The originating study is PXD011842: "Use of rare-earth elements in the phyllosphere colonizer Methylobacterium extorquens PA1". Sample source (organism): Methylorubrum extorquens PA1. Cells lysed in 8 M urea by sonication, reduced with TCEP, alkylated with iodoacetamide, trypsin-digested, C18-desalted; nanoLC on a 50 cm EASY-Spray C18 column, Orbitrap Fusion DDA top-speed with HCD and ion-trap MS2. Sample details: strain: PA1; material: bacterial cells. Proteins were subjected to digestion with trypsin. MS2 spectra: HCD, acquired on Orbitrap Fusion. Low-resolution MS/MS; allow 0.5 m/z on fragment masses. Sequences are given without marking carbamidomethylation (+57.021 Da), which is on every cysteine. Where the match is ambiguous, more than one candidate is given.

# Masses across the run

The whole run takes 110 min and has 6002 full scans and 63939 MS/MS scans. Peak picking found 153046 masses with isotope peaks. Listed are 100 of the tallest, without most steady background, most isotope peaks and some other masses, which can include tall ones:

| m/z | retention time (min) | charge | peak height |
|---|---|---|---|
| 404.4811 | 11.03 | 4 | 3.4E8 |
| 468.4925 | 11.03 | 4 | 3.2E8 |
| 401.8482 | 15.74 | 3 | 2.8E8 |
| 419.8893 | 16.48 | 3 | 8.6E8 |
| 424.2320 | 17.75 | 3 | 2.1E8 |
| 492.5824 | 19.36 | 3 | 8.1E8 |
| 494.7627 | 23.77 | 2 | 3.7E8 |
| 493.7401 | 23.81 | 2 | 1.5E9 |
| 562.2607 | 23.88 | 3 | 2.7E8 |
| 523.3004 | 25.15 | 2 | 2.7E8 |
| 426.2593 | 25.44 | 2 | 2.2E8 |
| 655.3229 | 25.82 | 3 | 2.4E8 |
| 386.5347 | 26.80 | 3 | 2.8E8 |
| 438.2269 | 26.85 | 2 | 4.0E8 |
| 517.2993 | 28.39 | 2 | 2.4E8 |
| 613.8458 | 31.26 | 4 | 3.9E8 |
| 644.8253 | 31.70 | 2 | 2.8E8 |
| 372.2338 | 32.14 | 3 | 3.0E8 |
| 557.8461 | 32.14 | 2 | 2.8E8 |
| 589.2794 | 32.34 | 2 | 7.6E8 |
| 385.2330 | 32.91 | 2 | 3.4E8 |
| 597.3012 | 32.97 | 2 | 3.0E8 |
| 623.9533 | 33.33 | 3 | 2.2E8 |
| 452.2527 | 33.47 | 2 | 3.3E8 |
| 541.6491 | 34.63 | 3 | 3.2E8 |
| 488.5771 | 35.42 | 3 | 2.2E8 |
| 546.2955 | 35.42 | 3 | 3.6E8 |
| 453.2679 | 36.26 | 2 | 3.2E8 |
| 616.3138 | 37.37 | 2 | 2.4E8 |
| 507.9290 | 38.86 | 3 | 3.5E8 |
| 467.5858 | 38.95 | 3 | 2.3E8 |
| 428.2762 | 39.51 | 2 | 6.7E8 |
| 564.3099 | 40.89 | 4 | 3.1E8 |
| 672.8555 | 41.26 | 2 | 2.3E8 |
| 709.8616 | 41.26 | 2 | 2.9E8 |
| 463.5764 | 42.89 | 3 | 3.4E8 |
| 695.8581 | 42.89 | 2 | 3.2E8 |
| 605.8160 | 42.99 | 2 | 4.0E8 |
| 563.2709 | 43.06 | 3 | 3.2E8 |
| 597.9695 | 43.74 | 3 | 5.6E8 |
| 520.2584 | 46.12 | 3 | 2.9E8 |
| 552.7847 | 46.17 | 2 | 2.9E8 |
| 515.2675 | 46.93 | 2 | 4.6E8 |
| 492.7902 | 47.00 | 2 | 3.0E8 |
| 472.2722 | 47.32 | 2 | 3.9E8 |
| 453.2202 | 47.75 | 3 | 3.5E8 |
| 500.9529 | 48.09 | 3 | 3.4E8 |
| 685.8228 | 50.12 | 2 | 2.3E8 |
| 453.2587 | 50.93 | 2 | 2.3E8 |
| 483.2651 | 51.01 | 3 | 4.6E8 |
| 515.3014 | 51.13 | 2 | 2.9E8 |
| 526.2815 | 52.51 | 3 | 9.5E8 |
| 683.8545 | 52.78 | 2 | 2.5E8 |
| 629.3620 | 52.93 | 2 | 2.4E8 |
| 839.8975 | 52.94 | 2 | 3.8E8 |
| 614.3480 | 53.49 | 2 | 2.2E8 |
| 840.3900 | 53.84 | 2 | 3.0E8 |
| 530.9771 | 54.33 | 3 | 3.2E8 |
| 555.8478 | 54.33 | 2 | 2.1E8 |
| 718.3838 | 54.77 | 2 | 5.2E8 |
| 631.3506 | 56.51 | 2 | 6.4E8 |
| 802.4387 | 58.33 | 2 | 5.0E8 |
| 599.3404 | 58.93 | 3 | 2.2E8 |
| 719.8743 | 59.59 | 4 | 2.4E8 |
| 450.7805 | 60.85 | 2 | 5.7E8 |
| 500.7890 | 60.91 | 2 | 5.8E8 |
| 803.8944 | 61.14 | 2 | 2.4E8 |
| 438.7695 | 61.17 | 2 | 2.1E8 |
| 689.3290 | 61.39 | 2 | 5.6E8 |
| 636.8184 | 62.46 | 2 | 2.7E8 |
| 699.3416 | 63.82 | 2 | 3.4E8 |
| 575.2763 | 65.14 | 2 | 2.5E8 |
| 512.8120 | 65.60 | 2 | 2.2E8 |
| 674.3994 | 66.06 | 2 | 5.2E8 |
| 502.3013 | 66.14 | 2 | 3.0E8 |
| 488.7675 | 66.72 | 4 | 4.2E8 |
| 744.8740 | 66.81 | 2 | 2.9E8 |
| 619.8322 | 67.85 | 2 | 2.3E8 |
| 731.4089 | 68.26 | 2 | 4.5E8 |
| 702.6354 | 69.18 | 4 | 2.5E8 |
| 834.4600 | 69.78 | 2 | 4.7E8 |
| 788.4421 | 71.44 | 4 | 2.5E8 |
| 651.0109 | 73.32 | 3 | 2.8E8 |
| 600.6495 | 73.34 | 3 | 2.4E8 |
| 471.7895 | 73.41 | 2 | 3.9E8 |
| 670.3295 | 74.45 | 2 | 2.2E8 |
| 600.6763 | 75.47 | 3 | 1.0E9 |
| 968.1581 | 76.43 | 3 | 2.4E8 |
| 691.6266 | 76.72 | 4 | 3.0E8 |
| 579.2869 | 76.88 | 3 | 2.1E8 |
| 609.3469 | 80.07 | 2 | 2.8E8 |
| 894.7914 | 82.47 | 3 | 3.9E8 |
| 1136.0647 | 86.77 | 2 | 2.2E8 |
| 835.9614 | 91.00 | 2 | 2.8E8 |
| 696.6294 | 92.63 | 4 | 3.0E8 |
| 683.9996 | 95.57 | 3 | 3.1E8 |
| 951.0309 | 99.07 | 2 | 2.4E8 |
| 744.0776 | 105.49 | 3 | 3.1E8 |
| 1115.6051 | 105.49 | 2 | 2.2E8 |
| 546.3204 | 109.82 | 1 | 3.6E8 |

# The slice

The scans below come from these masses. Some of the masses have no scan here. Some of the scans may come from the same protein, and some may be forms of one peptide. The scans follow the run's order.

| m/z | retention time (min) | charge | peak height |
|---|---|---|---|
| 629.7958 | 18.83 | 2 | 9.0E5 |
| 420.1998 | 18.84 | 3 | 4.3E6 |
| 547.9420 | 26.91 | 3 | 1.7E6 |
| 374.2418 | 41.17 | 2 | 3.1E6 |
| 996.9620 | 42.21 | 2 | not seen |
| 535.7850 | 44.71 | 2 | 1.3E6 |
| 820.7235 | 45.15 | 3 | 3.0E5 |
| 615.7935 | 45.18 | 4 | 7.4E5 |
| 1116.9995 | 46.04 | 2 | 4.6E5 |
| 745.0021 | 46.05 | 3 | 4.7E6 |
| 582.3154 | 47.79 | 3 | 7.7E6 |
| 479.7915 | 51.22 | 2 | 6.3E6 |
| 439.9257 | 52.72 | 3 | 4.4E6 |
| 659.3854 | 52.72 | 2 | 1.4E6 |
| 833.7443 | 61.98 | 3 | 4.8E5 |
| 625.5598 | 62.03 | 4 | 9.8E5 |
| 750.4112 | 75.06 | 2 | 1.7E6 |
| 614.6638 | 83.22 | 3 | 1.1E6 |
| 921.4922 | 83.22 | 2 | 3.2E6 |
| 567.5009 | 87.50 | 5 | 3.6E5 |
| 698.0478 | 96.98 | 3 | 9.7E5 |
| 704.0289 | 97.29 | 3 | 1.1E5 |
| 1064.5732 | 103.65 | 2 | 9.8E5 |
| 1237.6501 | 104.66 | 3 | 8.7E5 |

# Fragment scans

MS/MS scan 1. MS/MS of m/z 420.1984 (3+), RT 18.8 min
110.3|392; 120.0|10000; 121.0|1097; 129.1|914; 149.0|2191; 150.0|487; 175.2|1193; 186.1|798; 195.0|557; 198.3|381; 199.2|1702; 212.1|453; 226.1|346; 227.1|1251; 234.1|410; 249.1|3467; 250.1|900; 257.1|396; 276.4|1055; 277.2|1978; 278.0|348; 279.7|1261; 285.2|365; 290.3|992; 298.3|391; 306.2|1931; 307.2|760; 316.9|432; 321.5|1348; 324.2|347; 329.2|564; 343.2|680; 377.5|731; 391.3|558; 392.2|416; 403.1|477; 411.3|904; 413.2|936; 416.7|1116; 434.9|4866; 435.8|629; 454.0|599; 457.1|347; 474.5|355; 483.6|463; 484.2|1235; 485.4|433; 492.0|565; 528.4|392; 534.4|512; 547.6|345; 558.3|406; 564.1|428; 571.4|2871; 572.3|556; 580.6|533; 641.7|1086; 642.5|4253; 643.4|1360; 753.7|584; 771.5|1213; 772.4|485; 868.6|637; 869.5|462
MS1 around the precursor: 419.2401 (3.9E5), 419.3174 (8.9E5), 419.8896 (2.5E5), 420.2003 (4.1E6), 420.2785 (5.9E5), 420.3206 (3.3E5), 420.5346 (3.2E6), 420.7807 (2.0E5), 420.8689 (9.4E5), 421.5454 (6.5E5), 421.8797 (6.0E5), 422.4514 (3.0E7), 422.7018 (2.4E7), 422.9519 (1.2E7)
Ion assignments: y_1 at 175.2; y_2 at 276.4; y_3 at 413.2; y_4 at 484.2; y_5 at 571.4; y_6 at 642.5; y_7 at 771.5; y_8 at 868.6; y_8++ at 434.9; y_8+++ at 290.3; y_9++ at 492.0; b_2 at 277.2; b_3 at 391.3; a_2 at 249.1; Imm-H at 110.3; Imm-F at 120.0; y_4 isotope at 485.4; y_5 isotope at 572.3; y_6 isotope at 643.4; y_7 isotope at 772.4
Rank 1: FENPEASAHTR
Certainty: almost certain, 99%

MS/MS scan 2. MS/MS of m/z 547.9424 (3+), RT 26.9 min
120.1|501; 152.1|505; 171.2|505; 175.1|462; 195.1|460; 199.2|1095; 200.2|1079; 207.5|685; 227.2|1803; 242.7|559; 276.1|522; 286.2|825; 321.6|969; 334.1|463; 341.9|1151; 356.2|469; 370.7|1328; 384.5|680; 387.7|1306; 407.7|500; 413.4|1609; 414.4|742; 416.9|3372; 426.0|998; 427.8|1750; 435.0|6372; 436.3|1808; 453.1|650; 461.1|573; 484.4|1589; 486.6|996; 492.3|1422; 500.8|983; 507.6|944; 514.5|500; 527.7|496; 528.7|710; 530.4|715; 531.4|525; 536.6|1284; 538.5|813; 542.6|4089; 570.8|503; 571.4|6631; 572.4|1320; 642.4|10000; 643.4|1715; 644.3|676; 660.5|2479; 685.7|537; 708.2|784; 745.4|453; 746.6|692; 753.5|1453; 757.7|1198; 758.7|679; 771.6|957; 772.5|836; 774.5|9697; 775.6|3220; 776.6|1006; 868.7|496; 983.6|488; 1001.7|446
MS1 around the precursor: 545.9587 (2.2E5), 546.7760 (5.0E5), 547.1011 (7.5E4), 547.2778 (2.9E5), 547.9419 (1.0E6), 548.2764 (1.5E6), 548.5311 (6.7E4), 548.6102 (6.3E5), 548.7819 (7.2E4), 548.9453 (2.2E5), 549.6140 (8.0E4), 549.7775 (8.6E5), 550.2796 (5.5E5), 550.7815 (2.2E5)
Compared with scan 1, the neutral mass is about 383.23 Da heavier. The peaks in common include that scan's y_2, y_3, y_4, y_5, y_6, y_7, y_8 and y_8++. Moved by the same mass: scan 1's b_2 to 660.5 (b_5 here), b_3 to 774.5 (b_6 here).
Ion assignments: y_1 at 175.1; y_2 at 276.1; y_3 at 413.4; y_4 at 484.4; y_4++ at 242.7; y_5 at 571.4; y_5++ at 286.2; y_6 at 642.4; y_7 at 771.6; y_8 at 868.7; y_8++ at 435.0; y_12++ at 708.2; b_3 at 384.5; b_5 at 660.5; b_6 at 774.5; b_7++ at 436.3; b_8++ at 500.8; b_9++ at 536.6; y_7-H2O at 753.5; y_8-H2O++ at 426.0; b_4-NH3 at 514.5; b_8-NH3 at 983.6; b_10-H2O++ at 570.8; Imm-F at 120.1; y_5 isotope at 572.4; b_6 isotope at 775.6
Rank 1: NLRFENPEASAHTR
Certainty: almost certain, 99%

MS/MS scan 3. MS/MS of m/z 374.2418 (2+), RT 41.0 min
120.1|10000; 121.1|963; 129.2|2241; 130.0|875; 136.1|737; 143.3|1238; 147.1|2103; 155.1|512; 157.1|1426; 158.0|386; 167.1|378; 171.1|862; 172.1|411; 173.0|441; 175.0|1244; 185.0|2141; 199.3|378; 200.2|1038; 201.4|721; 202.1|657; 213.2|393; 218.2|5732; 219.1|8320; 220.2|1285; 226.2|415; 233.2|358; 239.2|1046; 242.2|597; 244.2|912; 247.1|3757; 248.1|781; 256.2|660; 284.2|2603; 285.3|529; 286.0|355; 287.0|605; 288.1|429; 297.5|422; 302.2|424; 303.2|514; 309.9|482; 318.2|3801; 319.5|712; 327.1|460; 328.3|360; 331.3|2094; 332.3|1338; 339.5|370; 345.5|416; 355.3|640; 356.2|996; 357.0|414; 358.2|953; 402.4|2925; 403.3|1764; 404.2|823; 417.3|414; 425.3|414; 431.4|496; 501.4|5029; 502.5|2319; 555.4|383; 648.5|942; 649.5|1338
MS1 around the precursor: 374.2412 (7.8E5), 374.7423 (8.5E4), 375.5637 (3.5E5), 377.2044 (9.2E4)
Ion assignments: y_1 at 147.1; y_2 at 218.2; y_3 at 331.3; y_4 at 402.4; y_5 at 501.4; y_6 at 648.5; b_2 at 247.1; b_4 at 417.3; y_1-H2O at 129.2; y_2-H2O at 200.2; a_2 at 219.1; a_3 at 318.2; Imm-F at 120.1
Rank 1: VFVAIAK
Certainty: almost certain, 99%

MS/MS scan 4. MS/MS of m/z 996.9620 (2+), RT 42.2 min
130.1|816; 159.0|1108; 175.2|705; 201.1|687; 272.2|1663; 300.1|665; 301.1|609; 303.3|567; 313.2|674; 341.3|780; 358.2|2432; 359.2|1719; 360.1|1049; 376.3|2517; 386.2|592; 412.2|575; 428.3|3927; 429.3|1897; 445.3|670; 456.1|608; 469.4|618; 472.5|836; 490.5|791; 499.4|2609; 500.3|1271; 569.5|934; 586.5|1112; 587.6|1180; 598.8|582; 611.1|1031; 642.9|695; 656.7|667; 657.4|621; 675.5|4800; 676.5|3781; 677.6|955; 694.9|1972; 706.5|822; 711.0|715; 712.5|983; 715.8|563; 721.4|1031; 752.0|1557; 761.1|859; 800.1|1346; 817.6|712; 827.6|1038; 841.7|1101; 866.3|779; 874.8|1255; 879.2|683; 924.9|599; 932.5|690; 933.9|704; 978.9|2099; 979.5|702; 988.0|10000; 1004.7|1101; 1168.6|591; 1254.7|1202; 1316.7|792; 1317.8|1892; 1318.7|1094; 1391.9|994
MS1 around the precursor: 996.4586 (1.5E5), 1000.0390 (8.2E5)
Ion assignments: y_1 at 175.2; y_4 at 490.5; y_7 at 841.7; y_8 at 1004.7; y_10 at 1254.7; y_11 at 1391.9; y_14++ at 874.8; y_3-NH3 at 386.2; y_5-NH3 at 586.5; b_6-NH3 at 721.4; a_4 at 445.3
Rank 1: EDDIQHSYYHTISVER at M+1
Certainty: highly likely, 95%

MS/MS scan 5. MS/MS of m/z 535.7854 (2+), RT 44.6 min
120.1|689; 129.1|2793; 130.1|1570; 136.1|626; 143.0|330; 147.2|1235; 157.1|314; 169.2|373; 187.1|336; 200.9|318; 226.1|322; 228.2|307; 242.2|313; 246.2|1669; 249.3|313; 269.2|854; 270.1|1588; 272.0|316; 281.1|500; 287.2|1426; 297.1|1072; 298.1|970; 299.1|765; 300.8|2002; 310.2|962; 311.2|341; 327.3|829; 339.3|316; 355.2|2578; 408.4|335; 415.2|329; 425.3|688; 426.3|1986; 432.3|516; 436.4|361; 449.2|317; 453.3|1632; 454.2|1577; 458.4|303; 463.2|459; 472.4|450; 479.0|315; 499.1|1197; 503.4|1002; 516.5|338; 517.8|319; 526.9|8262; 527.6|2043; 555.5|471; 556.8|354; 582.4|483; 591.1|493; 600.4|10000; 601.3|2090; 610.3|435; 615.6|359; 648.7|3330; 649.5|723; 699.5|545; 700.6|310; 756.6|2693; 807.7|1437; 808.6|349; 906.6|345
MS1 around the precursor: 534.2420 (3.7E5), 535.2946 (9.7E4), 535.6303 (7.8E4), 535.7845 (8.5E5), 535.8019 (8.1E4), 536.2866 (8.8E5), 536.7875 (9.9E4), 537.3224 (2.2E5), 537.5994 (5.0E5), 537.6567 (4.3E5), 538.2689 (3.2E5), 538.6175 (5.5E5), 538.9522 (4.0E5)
Ion assignments: y_1 at 147.2; y_2 at 246.2; y_4 at 432.3; y_5 at 503.4; y_6 at 600.4; y_6++ at 300.8; y_7 at 699.5; y_8 at 756.6; y_1-H2O at 129.1; y_2-H2O at 228.2; y_6-H2O at 582.4; b_2-H2O at 297.1; b_3-NH3 at 355.2; b_4-H2O at 453.3; b_9-H2O at 906.6; a_2 at 287.2; precursor-H2O++ at 526.9; y_6 isotope at 601.3; y_7 isotope at 700.6
Rank 1: QWGVPAGEVK
Certainty: almost certain, 99%

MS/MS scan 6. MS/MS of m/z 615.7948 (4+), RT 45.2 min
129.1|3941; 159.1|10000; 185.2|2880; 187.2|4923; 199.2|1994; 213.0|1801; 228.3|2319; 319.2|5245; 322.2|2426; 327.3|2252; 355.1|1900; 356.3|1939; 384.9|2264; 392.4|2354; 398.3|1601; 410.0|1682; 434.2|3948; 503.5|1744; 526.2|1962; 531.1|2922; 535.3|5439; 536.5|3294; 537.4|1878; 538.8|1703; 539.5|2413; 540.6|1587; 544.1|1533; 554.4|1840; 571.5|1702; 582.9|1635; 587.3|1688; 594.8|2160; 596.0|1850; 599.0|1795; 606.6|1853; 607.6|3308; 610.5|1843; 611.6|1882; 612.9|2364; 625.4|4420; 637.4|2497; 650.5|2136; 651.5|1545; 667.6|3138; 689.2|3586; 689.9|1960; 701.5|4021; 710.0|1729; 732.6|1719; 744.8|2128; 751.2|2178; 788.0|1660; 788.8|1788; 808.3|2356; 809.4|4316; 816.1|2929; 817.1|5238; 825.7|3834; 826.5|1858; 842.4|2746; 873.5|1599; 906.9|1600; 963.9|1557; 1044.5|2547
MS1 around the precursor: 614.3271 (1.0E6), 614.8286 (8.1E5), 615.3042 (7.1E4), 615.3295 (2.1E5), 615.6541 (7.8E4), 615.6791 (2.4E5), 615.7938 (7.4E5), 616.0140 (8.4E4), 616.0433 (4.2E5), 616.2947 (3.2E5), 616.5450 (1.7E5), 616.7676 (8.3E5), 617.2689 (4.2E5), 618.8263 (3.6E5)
Ion assignments: y_3 at 319.2; y_4 at 434.2; y_5 at 535.3; y_6 at 650.5; y_12++ at 667.6; y_13++ at 732.6; y_15++ at 825.7; y_16+++ at 612.9; b_2 at 228.3; b_3 at 327.3; b_5 at 554.4; b_6 at 625.4; b_15++ at 842.4; b_17++ at 963.9; y_21+++ or y_14-H2O++ at 788.0; precursor-H2O++++ at 611.6; Imm-W at 159.1
Rank 1: VKVVQAWGEETHFGNQDTDGSR
Certainty: almost certain, 99%

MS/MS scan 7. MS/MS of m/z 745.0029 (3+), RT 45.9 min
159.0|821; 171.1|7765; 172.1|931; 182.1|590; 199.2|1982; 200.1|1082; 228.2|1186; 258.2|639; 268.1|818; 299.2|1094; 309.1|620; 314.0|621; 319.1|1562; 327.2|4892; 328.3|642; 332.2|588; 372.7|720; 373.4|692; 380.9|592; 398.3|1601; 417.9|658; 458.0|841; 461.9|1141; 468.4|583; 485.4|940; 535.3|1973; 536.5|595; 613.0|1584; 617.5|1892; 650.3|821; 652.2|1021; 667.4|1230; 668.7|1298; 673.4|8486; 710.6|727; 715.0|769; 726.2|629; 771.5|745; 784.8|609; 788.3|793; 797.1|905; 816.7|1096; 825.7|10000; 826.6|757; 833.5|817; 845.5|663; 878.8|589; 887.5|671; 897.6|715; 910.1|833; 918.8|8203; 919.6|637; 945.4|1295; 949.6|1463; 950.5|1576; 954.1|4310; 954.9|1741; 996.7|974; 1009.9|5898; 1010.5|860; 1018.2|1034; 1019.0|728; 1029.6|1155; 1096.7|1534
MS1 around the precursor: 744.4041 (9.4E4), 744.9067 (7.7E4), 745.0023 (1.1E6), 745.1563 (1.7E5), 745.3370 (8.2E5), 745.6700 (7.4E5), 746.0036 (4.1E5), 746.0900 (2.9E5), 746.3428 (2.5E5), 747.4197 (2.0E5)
Compared with scan 6, the neutral mass is about 227.16 Da lighter. The peaks in common include scan 6's y_3, y_5, y_6 and y_15++. Moved by the same mass: that scan's b_5 to 327.2 (b_3 here), b_6 to 398.3 (b_4 here).
Ion assignments: y_3 at 319.1; y_5 at 535.3; y_5++ at 268.1; y_6 at 650.3; y_11++ at 617.5; y_14++ at 797.1; y_15++ at 825.7; y_16++ at 918.8; y_17++ at 954.1; y_18++ at 1018.2; b_2 at 199.2; b_3 at 327.2; b_4 at 398.3; a_2 at 171.1; a_3 at 299.2; Imm-W at 159.0
Rank 1: VVQAWGEETHFGNQDTDGSR
Certainty: almost certain, 99%

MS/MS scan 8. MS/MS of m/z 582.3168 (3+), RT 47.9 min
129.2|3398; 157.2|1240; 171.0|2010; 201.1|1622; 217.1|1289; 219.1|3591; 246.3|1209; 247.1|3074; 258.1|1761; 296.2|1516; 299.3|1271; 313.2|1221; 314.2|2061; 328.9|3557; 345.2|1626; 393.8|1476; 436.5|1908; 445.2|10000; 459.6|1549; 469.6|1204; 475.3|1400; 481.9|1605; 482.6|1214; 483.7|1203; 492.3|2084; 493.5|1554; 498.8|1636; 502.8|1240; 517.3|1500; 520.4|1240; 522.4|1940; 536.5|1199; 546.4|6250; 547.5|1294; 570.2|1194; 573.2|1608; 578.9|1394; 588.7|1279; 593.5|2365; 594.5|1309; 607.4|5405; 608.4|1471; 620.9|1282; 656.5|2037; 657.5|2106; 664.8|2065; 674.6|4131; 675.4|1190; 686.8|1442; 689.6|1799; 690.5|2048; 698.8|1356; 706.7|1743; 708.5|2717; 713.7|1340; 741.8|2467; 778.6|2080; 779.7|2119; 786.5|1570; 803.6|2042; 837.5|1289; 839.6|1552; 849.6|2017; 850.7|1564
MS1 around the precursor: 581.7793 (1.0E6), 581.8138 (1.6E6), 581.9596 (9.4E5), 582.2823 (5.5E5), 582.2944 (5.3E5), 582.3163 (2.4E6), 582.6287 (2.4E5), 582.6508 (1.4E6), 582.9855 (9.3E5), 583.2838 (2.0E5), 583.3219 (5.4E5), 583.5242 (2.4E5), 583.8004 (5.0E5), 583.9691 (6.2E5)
Ion assignments: y_2 at 246.3; y_5 at 445.2; y_6 at 546.4; y_7 at 674.6; b_3 at 313.2; b_9 at 839.6; y_7-H2O at 656.5; b_3-NH3 at 296.2; b_7-H2O at 593.5; y_1-H2O or b_3++ at 157.2; b_11++ or b_6-H2O at 536.5; y_6 isotope at 547.5; y_7 isotope at 675.4
Rank 1: LKAAGIGLDTMQTGAAAR
Certainty: about even, 60%

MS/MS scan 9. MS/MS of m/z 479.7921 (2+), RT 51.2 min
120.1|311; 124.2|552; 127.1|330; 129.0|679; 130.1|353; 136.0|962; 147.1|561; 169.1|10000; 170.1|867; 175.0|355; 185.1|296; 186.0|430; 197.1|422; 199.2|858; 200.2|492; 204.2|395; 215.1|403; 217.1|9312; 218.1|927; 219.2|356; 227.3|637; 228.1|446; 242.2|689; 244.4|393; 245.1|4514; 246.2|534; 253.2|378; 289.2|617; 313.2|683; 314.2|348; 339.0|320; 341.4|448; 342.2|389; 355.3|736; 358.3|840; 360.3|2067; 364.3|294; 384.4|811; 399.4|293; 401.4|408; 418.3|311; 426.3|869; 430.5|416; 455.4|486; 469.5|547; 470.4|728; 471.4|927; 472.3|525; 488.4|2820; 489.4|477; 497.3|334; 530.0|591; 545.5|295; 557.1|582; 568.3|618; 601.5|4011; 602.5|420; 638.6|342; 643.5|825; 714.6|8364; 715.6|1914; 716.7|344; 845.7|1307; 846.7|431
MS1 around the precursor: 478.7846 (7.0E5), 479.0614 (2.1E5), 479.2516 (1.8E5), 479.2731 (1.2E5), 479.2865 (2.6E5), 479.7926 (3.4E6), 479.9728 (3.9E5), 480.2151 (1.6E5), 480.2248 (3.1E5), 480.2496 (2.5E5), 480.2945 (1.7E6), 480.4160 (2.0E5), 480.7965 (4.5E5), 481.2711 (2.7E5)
Ion assignments: y_4 at 360.3; y_5 at 488.4; y_6 at 601.5; y_7 at 714.6; y_8 at 845.7; b_3 at 358.3; b_2-H2O at 227.3; a_2 at 217.1; y_5++ or b_2 at 245.1; y_5 isotope at 489.4; y_6 isotope at 602.5; y_7 isotope at 715.6; y_8 isotope at 846.7
Rank 1: LMLIQAAAK
Certainty: almost certain, 99%

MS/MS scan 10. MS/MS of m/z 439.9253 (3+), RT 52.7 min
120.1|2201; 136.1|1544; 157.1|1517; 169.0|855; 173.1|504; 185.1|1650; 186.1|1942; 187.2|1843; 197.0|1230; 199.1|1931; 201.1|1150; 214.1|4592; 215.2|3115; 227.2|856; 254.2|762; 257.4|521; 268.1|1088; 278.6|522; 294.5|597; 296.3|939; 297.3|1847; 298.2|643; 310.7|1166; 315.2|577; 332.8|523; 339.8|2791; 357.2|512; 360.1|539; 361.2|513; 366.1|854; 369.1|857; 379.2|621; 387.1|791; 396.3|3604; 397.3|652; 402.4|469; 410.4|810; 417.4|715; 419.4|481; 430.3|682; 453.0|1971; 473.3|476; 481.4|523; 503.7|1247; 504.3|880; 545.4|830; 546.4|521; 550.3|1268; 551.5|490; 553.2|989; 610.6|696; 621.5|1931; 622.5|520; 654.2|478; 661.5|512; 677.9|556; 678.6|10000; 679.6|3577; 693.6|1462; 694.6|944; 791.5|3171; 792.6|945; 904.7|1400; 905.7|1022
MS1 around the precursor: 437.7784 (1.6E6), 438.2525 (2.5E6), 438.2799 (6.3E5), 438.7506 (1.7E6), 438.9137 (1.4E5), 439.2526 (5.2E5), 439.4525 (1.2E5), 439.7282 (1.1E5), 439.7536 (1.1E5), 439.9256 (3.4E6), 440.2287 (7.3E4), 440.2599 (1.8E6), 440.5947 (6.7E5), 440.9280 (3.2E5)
Ion assignments: y_4++ at 254.2; y_6 at 621.5; y_7 at 678.6; y_7++ at 339.8; y_7+++ at 227.2; y_8 at 791.5; y_8++ at 396.3; y_9 at 904.7; y_9++ at 453.0; y_10++ at 503.7; y_11++ at 553.2; b_2 at 214.1; b_3-NH3 at 296.3; a_2 at 186.1; y_11+++ or b_8-H2O++ at 369.1; Imm-F at 120.1; y_7 isotope at 679.6; y_8 isotope at 792.6; y_9 isotope at 905.7
Rank 1: VNVTLLGGGFGRK
Certainty: almost certain, 99%

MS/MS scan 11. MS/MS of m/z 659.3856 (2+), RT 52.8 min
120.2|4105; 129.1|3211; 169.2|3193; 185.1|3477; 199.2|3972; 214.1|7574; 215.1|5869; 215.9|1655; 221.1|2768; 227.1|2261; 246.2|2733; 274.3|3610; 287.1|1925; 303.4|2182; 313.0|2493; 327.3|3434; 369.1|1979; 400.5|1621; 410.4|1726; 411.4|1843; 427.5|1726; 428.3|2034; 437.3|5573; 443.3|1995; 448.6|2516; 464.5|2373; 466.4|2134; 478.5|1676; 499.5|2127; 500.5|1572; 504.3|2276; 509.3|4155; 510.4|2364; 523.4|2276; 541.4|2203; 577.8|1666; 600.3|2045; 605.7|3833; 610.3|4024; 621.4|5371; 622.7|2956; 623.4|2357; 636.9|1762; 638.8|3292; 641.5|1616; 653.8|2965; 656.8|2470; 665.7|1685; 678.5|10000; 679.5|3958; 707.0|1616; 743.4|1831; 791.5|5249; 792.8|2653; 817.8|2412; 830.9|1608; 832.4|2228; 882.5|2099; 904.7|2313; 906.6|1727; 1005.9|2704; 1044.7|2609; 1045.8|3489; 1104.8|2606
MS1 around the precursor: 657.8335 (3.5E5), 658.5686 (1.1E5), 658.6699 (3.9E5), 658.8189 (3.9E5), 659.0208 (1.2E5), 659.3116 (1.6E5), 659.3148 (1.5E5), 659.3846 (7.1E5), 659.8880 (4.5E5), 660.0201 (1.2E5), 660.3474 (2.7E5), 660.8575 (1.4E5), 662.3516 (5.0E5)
Same neutral mass as scan 10, at another charge and at about the same time. Shared peaks include scan 10's b_2, y_6, y_7, y_8 and y_9.
Ion assignments: y_2 at 303.4; y_6 at 621.4; y_7 at 678.5; y_8 at 791.5; y_9 at 904.7; y_10 at 1005.9; y_11 at 1104.8; y_12++ at 610.3; b_2 at 214.1; b_3 at 313.0; y_1-H2O at 129.1; b_5-H2O at 509.3; b_6-NH3 at 623.4; a_5 at 499.5; Imm-F at 120.2; y_7 isotope at 679.5
Rank 1: VNVTLLGGGFGRK
Certainty: almost certain, 99%

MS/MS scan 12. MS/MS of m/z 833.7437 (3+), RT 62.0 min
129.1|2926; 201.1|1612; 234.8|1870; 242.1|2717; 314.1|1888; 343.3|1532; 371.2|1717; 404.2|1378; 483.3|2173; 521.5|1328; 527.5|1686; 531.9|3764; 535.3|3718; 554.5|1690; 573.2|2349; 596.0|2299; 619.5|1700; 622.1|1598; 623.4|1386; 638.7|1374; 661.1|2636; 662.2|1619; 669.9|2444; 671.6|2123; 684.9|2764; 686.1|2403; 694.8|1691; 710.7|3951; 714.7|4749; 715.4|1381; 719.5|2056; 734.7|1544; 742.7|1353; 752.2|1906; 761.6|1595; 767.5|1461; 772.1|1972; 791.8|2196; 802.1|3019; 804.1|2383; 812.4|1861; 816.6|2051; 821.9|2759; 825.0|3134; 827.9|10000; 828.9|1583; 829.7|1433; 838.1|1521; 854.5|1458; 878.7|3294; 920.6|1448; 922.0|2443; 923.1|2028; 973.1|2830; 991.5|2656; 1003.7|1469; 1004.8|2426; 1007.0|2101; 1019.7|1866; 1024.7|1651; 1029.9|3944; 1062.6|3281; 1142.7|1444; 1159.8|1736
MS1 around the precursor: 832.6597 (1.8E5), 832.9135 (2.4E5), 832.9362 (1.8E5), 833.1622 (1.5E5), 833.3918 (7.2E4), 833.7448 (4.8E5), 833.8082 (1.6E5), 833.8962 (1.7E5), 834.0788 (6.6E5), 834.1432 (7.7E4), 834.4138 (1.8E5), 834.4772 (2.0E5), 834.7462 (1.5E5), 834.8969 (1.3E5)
Ion assignments: y_4 at 521.5; y_13++ at 714.7; y_14++ at 772.1; y_17++ at 973.1; y_18++ at 1029.9; b_2 at 201.1; b_3 at 314.1; y_1-H2O at 129.1; precursor-H2O+++ at 827.9
Rank 1: EALKITWDDGPNASYDTTAFRK
Certainty: almost certain, 99%

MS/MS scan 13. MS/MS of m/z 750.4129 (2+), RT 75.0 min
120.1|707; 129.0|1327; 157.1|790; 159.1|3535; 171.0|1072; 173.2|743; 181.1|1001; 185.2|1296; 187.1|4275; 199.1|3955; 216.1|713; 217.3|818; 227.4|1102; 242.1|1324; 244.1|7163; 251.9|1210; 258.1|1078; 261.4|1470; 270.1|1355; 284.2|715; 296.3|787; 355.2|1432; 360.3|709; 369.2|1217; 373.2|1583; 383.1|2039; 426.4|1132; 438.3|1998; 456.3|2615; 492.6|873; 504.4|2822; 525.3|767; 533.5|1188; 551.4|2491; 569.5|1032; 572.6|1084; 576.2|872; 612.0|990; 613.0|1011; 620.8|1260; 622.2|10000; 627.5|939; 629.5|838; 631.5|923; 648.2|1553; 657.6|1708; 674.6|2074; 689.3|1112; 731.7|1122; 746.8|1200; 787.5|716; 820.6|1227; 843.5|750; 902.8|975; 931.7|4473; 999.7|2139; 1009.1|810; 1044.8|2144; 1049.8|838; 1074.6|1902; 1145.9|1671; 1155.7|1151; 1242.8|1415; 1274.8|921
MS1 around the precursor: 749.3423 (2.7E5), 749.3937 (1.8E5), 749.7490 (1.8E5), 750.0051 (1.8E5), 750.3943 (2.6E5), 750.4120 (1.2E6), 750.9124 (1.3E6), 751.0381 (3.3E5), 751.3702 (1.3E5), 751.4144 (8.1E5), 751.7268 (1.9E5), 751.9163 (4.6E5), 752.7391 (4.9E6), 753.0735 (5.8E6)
Ion assignments: y_2 at 244.1; y_6 at 674.6; y_7 at 787.5; y_9 at 931.7; y_11 at 1145.9; y_12 at 1242.8; y_12++ at 622.2; b_2 at 187.1; b_3 at 258.1; b_4 at 355.2; b_6 at 569.5; b_6-H2O at 551.4; a_2 at 159.1; b_5-H2O or y_4-H2O at 438.3; y_4 or b_5 at 456.3; y_13++ or y_6-NH3 at 657.6; y_10 or b_11 at 1044.8; Imm-F at 120.1
Rank 1: SVAPTIGSIFAPDPK
Certainty: almost certain, 99%

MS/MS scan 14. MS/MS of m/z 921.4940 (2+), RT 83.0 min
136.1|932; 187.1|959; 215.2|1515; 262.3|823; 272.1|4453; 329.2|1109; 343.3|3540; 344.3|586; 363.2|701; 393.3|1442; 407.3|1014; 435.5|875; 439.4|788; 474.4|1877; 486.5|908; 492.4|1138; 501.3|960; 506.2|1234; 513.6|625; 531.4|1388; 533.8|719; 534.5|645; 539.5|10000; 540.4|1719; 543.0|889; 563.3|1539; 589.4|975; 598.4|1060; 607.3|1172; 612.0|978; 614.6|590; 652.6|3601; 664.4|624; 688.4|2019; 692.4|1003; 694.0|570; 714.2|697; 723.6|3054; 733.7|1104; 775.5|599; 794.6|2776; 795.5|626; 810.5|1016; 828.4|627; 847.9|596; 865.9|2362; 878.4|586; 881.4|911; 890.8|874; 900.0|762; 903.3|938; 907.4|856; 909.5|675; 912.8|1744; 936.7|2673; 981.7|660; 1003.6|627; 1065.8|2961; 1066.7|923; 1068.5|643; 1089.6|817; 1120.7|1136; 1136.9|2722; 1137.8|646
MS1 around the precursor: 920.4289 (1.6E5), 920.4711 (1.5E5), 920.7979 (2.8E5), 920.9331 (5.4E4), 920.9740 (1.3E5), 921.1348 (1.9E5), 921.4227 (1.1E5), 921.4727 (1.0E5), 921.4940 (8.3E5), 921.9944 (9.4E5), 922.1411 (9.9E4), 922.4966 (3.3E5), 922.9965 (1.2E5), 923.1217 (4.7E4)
Ion assignments: y_3 at 343.3; y_5 at 539.5; y_6 at 652.6; y_7 at 723.6; y_8 at 794.6; y_10 at 936.7; y_11 at 1065.8; y_12 at 1136.9; b_2 at 215.2; b_3 at 272.1; b_4 at 435.5; b_5 at 492.4; b_6 at 607.3; b_5-H2O at 474.4; b_6-H2O at 589.4; b_7-H2O at 688.4; a_2 at 187.1; a_4 at 407.3; precursor-H2O++ at 912.8; Imm-Y at 136.1; y_5 isotope at 540.4; y_8 isotope at 795.5; y_11 isotope at 1066.7; y_12 isotope at 1137.8
Rank 1: TLGYGDVAEAAAALPVPAR
Certainty: almost certain, 99%

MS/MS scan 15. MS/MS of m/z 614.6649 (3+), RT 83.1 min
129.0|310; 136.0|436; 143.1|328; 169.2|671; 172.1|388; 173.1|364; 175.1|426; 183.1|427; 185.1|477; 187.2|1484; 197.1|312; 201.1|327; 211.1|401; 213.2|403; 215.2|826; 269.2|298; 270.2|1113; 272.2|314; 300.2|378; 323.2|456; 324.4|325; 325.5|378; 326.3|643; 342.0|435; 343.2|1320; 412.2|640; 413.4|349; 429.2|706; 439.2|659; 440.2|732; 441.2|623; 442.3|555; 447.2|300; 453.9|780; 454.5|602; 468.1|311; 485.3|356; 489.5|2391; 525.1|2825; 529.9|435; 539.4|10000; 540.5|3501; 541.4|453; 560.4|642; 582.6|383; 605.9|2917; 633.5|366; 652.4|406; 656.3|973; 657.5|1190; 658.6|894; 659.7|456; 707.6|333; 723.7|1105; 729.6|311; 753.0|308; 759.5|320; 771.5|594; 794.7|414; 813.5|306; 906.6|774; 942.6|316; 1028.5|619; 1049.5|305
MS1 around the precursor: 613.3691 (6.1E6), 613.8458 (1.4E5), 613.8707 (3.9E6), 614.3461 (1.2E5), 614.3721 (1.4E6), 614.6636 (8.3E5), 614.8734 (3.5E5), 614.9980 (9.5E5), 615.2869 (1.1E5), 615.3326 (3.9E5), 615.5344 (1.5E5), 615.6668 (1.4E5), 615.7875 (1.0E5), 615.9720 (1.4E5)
The same neutral mass as scan 14, in a different charge state and at about the same time. The peaks in common include that scan's b_2, b_3, y_3, y_5, y_7 and y_8.
Ion assignments: y_1 at 175.1; y_3 at 343.2; y_5 at 539.4; y_5++ at 270.2; y_7 at 723.7; y_8 at 794.7; b_2 at 215.2; b_3 at 272.2; b_9 at 906.6; b_10++ at 489.5; b_8-H2O at 759.5; a_2 at 187.2; b_11++ or y_11-NH3++ at 525.1; y_5 isotope at 540.5
Rank 1: TLGYGDVAEAAAALPVPAR
Certainty: almost certain, 99%

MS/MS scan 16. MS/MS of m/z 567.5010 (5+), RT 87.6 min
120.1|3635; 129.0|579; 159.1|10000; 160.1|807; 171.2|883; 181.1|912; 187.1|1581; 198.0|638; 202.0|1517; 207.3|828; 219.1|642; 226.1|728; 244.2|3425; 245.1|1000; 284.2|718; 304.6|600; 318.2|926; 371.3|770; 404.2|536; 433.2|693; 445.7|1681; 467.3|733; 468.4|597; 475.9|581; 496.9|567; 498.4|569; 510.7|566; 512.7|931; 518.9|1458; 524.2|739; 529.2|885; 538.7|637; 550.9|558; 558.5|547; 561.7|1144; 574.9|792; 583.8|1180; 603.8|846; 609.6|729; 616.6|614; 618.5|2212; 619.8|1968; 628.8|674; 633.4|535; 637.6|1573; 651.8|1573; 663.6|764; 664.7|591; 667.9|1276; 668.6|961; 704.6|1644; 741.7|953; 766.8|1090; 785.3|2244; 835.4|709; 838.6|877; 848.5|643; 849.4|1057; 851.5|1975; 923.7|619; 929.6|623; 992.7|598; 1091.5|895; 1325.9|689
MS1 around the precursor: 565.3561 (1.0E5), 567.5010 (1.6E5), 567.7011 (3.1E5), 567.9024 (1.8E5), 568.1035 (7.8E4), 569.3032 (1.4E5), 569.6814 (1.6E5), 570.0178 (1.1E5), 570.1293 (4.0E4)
Ion assignments: y_2 at 244.2; y_8 at 851.5; y_12++ at 618.5; y_13+++ at 445.7; y_15++ at 785.3; y_16++ at 849.4; b_2 at 187.1; b_10++ at 512.7; b_12++ at 633.4; b_16++ at 835.4; y_2-H2O at 226.1; y_4-NH3 at 498.4; b_4-NH3 at 371.3; a_2 at 159.1; y_13++ or b_13-H2O++ at 667.9; y_14++ or b_14-H2O++ at 741.7; Imm-F at 120.1
Rank 1: SVSNIPHAFAIQSFVAELAHAAGRDPK
Certainty: highly likely, 90%

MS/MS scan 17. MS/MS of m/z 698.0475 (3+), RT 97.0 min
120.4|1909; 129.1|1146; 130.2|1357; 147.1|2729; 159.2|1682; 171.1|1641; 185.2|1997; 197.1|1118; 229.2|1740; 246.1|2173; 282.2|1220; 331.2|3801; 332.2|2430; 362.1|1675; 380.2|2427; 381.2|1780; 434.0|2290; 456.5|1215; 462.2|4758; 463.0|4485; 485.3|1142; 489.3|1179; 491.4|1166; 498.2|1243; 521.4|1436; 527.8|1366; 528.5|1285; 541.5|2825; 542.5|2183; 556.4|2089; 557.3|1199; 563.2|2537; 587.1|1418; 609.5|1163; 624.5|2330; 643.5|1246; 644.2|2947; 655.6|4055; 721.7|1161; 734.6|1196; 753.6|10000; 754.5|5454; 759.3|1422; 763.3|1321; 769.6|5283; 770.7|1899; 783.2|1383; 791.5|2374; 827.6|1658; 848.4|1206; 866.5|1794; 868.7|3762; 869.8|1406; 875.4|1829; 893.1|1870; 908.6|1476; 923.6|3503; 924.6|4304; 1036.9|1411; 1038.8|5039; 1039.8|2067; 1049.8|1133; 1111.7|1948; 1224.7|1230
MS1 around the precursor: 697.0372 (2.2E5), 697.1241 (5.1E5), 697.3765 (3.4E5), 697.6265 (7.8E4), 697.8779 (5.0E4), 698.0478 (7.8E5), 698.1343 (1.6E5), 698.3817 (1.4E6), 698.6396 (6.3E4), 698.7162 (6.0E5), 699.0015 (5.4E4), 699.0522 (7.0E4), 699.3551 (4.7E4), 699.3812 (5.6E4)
Ion assignments: y_3 at 331.2; y_5 at 541.5; y_6 at 655.6; y_7 at 769.6; y_8 at 868.7; y_9++ at 491.4; y_10 at 1038.8; b_3 at 380.2; b_5 at 624.5; b_6 at 753.6; b_7 at 866.5; b_7++ at 434.0; b_8 at 923.6; b_8++ at 462.2; b_9++ at 527.8; b_10 at 1111.7; b_10++ at 556.4; b_11 at 1224.7; y_1-NH3 at 130.2; b_6 isotope at 754.5; y_7 isotope at 770.7; y_8 isotope at 869.8; y_10 isotope at 1039.8
Rank 1: HELPFELGMGLVNNPLALK
Certainty: almost certain, 99%

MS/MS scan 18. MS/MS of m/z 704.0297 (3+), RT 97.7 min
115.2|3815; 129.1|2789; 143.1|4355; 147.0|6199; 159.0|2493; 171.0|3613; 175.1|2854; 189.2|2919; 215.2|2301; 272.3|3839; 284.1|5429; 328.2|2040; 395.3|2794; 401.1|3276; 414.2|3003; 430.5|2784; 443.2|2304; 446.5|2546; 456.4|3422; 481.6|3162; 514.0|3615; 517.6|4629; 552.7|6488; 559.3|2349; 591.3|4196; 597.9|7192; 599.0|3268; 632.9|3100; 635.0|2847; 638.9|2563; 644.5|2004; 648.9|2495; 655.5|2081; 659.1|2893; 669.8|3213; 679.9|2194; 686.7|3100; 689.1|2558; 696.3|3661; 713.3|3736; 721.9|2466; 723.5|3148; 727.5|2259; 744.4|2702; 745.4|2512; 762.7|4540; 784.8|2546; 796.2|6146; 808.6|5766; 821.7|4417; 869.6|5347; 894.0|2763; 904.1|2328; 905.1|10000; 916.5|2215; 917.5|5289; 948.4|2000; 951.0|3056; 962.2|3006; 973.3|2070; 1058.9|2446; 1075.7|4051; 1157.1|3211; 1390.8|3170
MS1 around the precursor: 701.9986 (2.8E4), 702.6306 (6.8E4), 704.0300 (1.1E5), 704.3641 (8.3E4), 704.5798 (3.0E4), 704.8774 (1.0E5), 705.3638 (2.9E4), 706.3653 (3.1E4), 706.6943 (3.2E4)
Ion assignments: y_1 at 147.0; y_6 at 762.7; y_9 at 1075.7; y_12 at 1390.8; y_12++ at 696.3; y_14++ at 796.2; y_16++ at 905.1; b_2 at 189.2; y_1-H2O at 129.1; y_6-H2O at 744.4; b_14-H2O++ at 723.5; Imm-W at 159.0
Rank 1: TSIAFTVADELEADWSKVK
Certainty: almost certain, 99%

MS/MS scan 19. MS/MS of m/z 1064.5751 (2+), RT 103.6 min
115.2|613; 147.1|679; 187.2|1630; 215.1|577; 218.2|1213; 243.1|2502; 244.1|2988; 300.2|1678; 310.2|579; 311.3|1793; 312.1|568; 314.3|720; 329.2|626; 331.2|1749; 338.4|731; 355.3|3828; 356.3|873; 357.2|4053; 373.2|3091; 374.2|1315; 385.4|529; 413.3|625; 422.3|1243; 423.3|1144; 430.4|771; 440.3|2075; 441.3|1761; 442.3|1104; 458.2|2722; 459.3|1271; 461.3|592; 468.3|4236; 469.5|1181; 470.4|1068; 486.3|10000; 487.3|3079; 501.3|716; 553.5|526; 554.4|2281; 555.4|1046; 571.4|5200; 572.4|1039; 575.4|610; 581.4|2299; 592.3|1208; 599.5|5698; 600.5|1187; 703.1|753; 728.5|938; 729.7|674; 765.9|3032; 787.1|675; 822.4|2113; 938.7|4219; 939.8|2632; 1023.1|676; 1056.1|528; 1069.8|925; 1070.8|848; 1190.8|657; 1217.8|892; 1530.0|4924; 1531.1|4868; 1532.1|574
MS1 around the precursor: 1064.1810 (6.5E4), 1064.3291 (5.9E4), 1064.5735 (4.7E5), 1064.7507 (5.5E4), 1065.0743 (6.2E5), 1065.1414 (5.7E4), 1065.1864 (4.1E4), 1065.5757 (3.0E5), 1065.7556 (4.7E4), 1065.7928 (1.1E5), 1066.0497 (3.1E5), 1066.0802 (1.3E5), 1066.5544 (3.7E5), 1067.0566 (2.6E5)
Ion assignments: y_1 at 147.1; y_2 at 218.2; y_3 at 331.2; y_4 at 430.4; y_5 at 501.3; y_8 at 728.5; y_10 at 938.7; y_11 at 1069.8; y_15 at 1530.0; y_15++ at 765.9; b_2 at 243.1; b_3 at 300.2; b_4 at 357.2; b_5 at 486.3; b_6 at 599.5; b_11 at 1190.8; y_3-NH3 at 314.3; y_4-NH3 at 413.3; b_5-H2O at 468.3; b_6-H2O at 581.4; a_2 at 215.1; a_4 at 329.2; a_5 at 458.2; a_6 at 571.4; b_5-H2O isotope at 469.5; b_5 isotope at 487.3; b_6 isotope at 600.5; y_10 isotope at 939.8; y_15 isotope at 1531.1
Rank 1: IEGGEIPSEFMPLGGIAVIAK
Certainty: almost certain, 99%

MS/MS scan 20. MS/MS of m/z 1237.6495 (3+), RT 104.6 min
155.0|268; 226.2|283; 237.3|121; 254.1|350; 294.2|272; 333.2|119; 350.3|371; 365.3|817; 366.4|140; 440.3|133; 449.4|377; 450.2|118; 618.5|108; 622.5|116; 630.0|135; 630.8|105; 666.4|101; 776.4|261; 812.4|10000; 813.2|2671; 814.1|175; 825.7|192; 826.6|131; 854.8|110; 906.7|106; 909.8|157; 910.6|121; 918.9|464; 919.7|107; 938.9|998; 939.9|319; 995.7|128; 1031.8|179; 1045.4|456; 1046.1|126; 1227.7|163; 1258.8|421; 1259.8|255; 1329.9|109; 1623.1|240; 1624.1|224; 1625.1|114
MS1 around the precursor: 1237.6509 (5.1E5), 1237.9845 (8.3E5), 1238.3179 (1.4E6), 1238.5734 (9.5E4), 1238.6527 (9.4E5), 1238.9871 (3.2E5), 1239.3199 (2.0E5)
Ion assignments: y_13 at 1258.8; y_17 at 1623.1; y_17++ at 812.4; y_20++ at 938.9; b_3 at 350.3; b_4 at 449.4; b_15++ at 776.4; b_18++ at 918.9; b_21++ at 1045.4; b_7-H2O++ at 365.3; b_4 isotope at 450.2; y_13 isotope at 1259.8; y_17 isotope at 1624.1
Rank 1: VHLVPSNNYDSPLGGVGEPGVPPVAPAIANAVFAATGR
Certainty: highly likely, 90%

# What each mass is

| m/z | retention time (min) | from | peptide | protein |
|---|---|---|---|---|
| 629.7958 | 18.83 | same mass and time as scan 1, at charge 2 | FENPEASAHTR | Xanthine dehydrogenase family protein molybdopterin-binding subunit (A0AAX3WDQ1) |
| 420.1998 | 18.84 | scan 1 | FENPEASAHTR | Xanthine dehydrogenase family protein molybdopterin-binding subunit (A0AAX3WDQ1) |
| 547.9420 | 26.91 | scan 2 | NLRFENPEASAHTR | Xanthine dehydrogenase family protein molybdopterin-binding subunit (A0AAX3WDQ1) |
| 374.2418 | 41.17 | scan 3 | VFVAIAK | Xanthine dehydrogenase family protein molybdopterin-binding subunit (A0AAX3WDQ1) |
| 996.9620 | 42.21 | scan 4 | EDDIQHSYYHTISVER at M+1 | Xanthine dehydrogenase family protein molybdopterin-binding subunit (A0AAX3WDQ1) |
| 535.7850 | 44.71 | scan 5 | QWGVPAGEVK | Xanthine dehydrogenase family protein molybdopterin-binding subunit (A0AAX3WDQ1) |
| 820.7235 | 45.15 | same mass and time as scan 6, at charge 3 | VKVVQAWGEETHFGNQDTDGSR | Xanthine dehydrogenase family protein molybdopterin-binding subunit (A0AAX3WDQ1) |
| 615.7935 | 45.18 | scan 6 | VKVVQAWGEETHFGNQDTDGSR | Xanthine dehydrogenase family protein molybdopterin-binding subunit (A0AAX3WDQ1) |
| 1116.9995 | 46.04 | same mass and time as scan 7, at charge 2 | VVQAWGEETHFGNQDTDGSR | Xanthine dehydrogenase family protein molybdopterin-binding subunit (A0AAX3WDQ1) |
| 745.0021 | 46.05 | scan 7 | VVQAWGEETHFGNQDTDGSR | Xanthine dehydrogenase family protein molybdopterin-binding subunit (A0AAX3WDQ1) |
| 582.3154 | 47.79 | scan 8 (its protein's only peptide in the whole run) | LKAAGIGLDTMQTGAAAR (uncertain) | Mth938-like domain-containing protein (A0A2N9AKE1), if the peptide is right (rests on one peptide) |
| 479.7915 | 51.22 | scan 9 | LMLIQAAAK | Xanthine dehydrogenase family protein molybdopterin-binding subunit (A0AAX3WDQ1) |
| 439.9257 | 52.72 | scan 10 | VNVTLLGGGFGRK | Xanthine dehydrogenase family protein molybdopterin-binding subunit (A0AAX3WDQ1) |
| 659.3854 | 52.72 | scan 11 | VNVTLLGGGFGRK | Xanthine dehydrogenase family protein molybdopterin-binding subunit (A0AAX3WDQ1) |
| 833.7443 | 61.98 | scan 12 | EALKITWDDGPNASYDTTAFRK | Xanthine dehydrogenase family protein molybdopterin-binding subunit (A0AAX3WDQ1) |
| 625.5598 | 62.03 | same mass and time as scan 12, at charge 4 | EALKITWDDGPNASYDTTAFRK | Xanthine dehydrogenase family protein molybdopterin-binding subunit (A0AAX3WDQ1) |
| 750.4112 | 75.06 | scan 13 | SVAPTIGSIFAPDPK | Xanthine dehydrogenase family protein molybdopterin-binding subunit (A0AAX3WDQ1) |
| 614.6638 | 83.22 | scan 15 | TLGYGDVAEAAAALPVPAR | Xanthine dehydrogenase family protein molybdopterin-binding subunit (A0AAX3WDQ1) |
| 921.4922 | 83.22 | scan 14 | TLGYGDVAEAAAALPVPAR | Xanthine dehydrogenase family protein molybdopterin-binding subunit (A0AAX3WDQ1) |
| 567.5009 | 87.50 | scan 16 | SVSNIPHAFAIQSFVAELAHAAGRDPK | Xanthine dehydrogenase family protein molybdopterin-binding subunit (A0AAX3WDQ1) |
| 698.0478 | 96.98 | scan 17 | HELPFELGMGLVNNPLALK | Xanthine dehydrogenase family protein molybdopterin-binding subunit (A0AAX3WDQ1) |
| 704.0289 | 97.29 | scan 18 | TSIAFTVADELEADWSKVK | Xanthine dehydrogenase family protein molybdopterin-binding subunit (A0AAX3WDQ1) |
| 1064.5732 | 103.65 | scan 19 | IEGGEIPSEFMPLGGIAVIAK | Xanthine dehydrogenase family protein molybdopterin-binding subunit (A0AAX3WDQ1) |
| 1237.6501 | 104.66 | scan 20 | VHLVPSNNYDSPLGGVGEPGVPPVAPAIANAVFAATGR | Xanthine dehydrogenase family protein molybdopterin-binding subunit (A0AAX3WDQ1) |

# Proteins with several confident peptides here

- Scans 1, 2, 3, 4, 5, 6, 7, 9, 10, 11, 12, 13, 14, 15, 16, 17, 18, 19 and 20: 17 peptides of Xanthine dehydrogenase family protein molybdopterin-binding subunit (KEC54_26000, A0AAX3WDQ1, Methylorubrum extorquens). These scans cover residues 78-84, 103-141, 159-177, 191-209, 287-307, 317-338, 425-437, 465-480, 498-545, 551-577 and 733-770 of its 783 residues.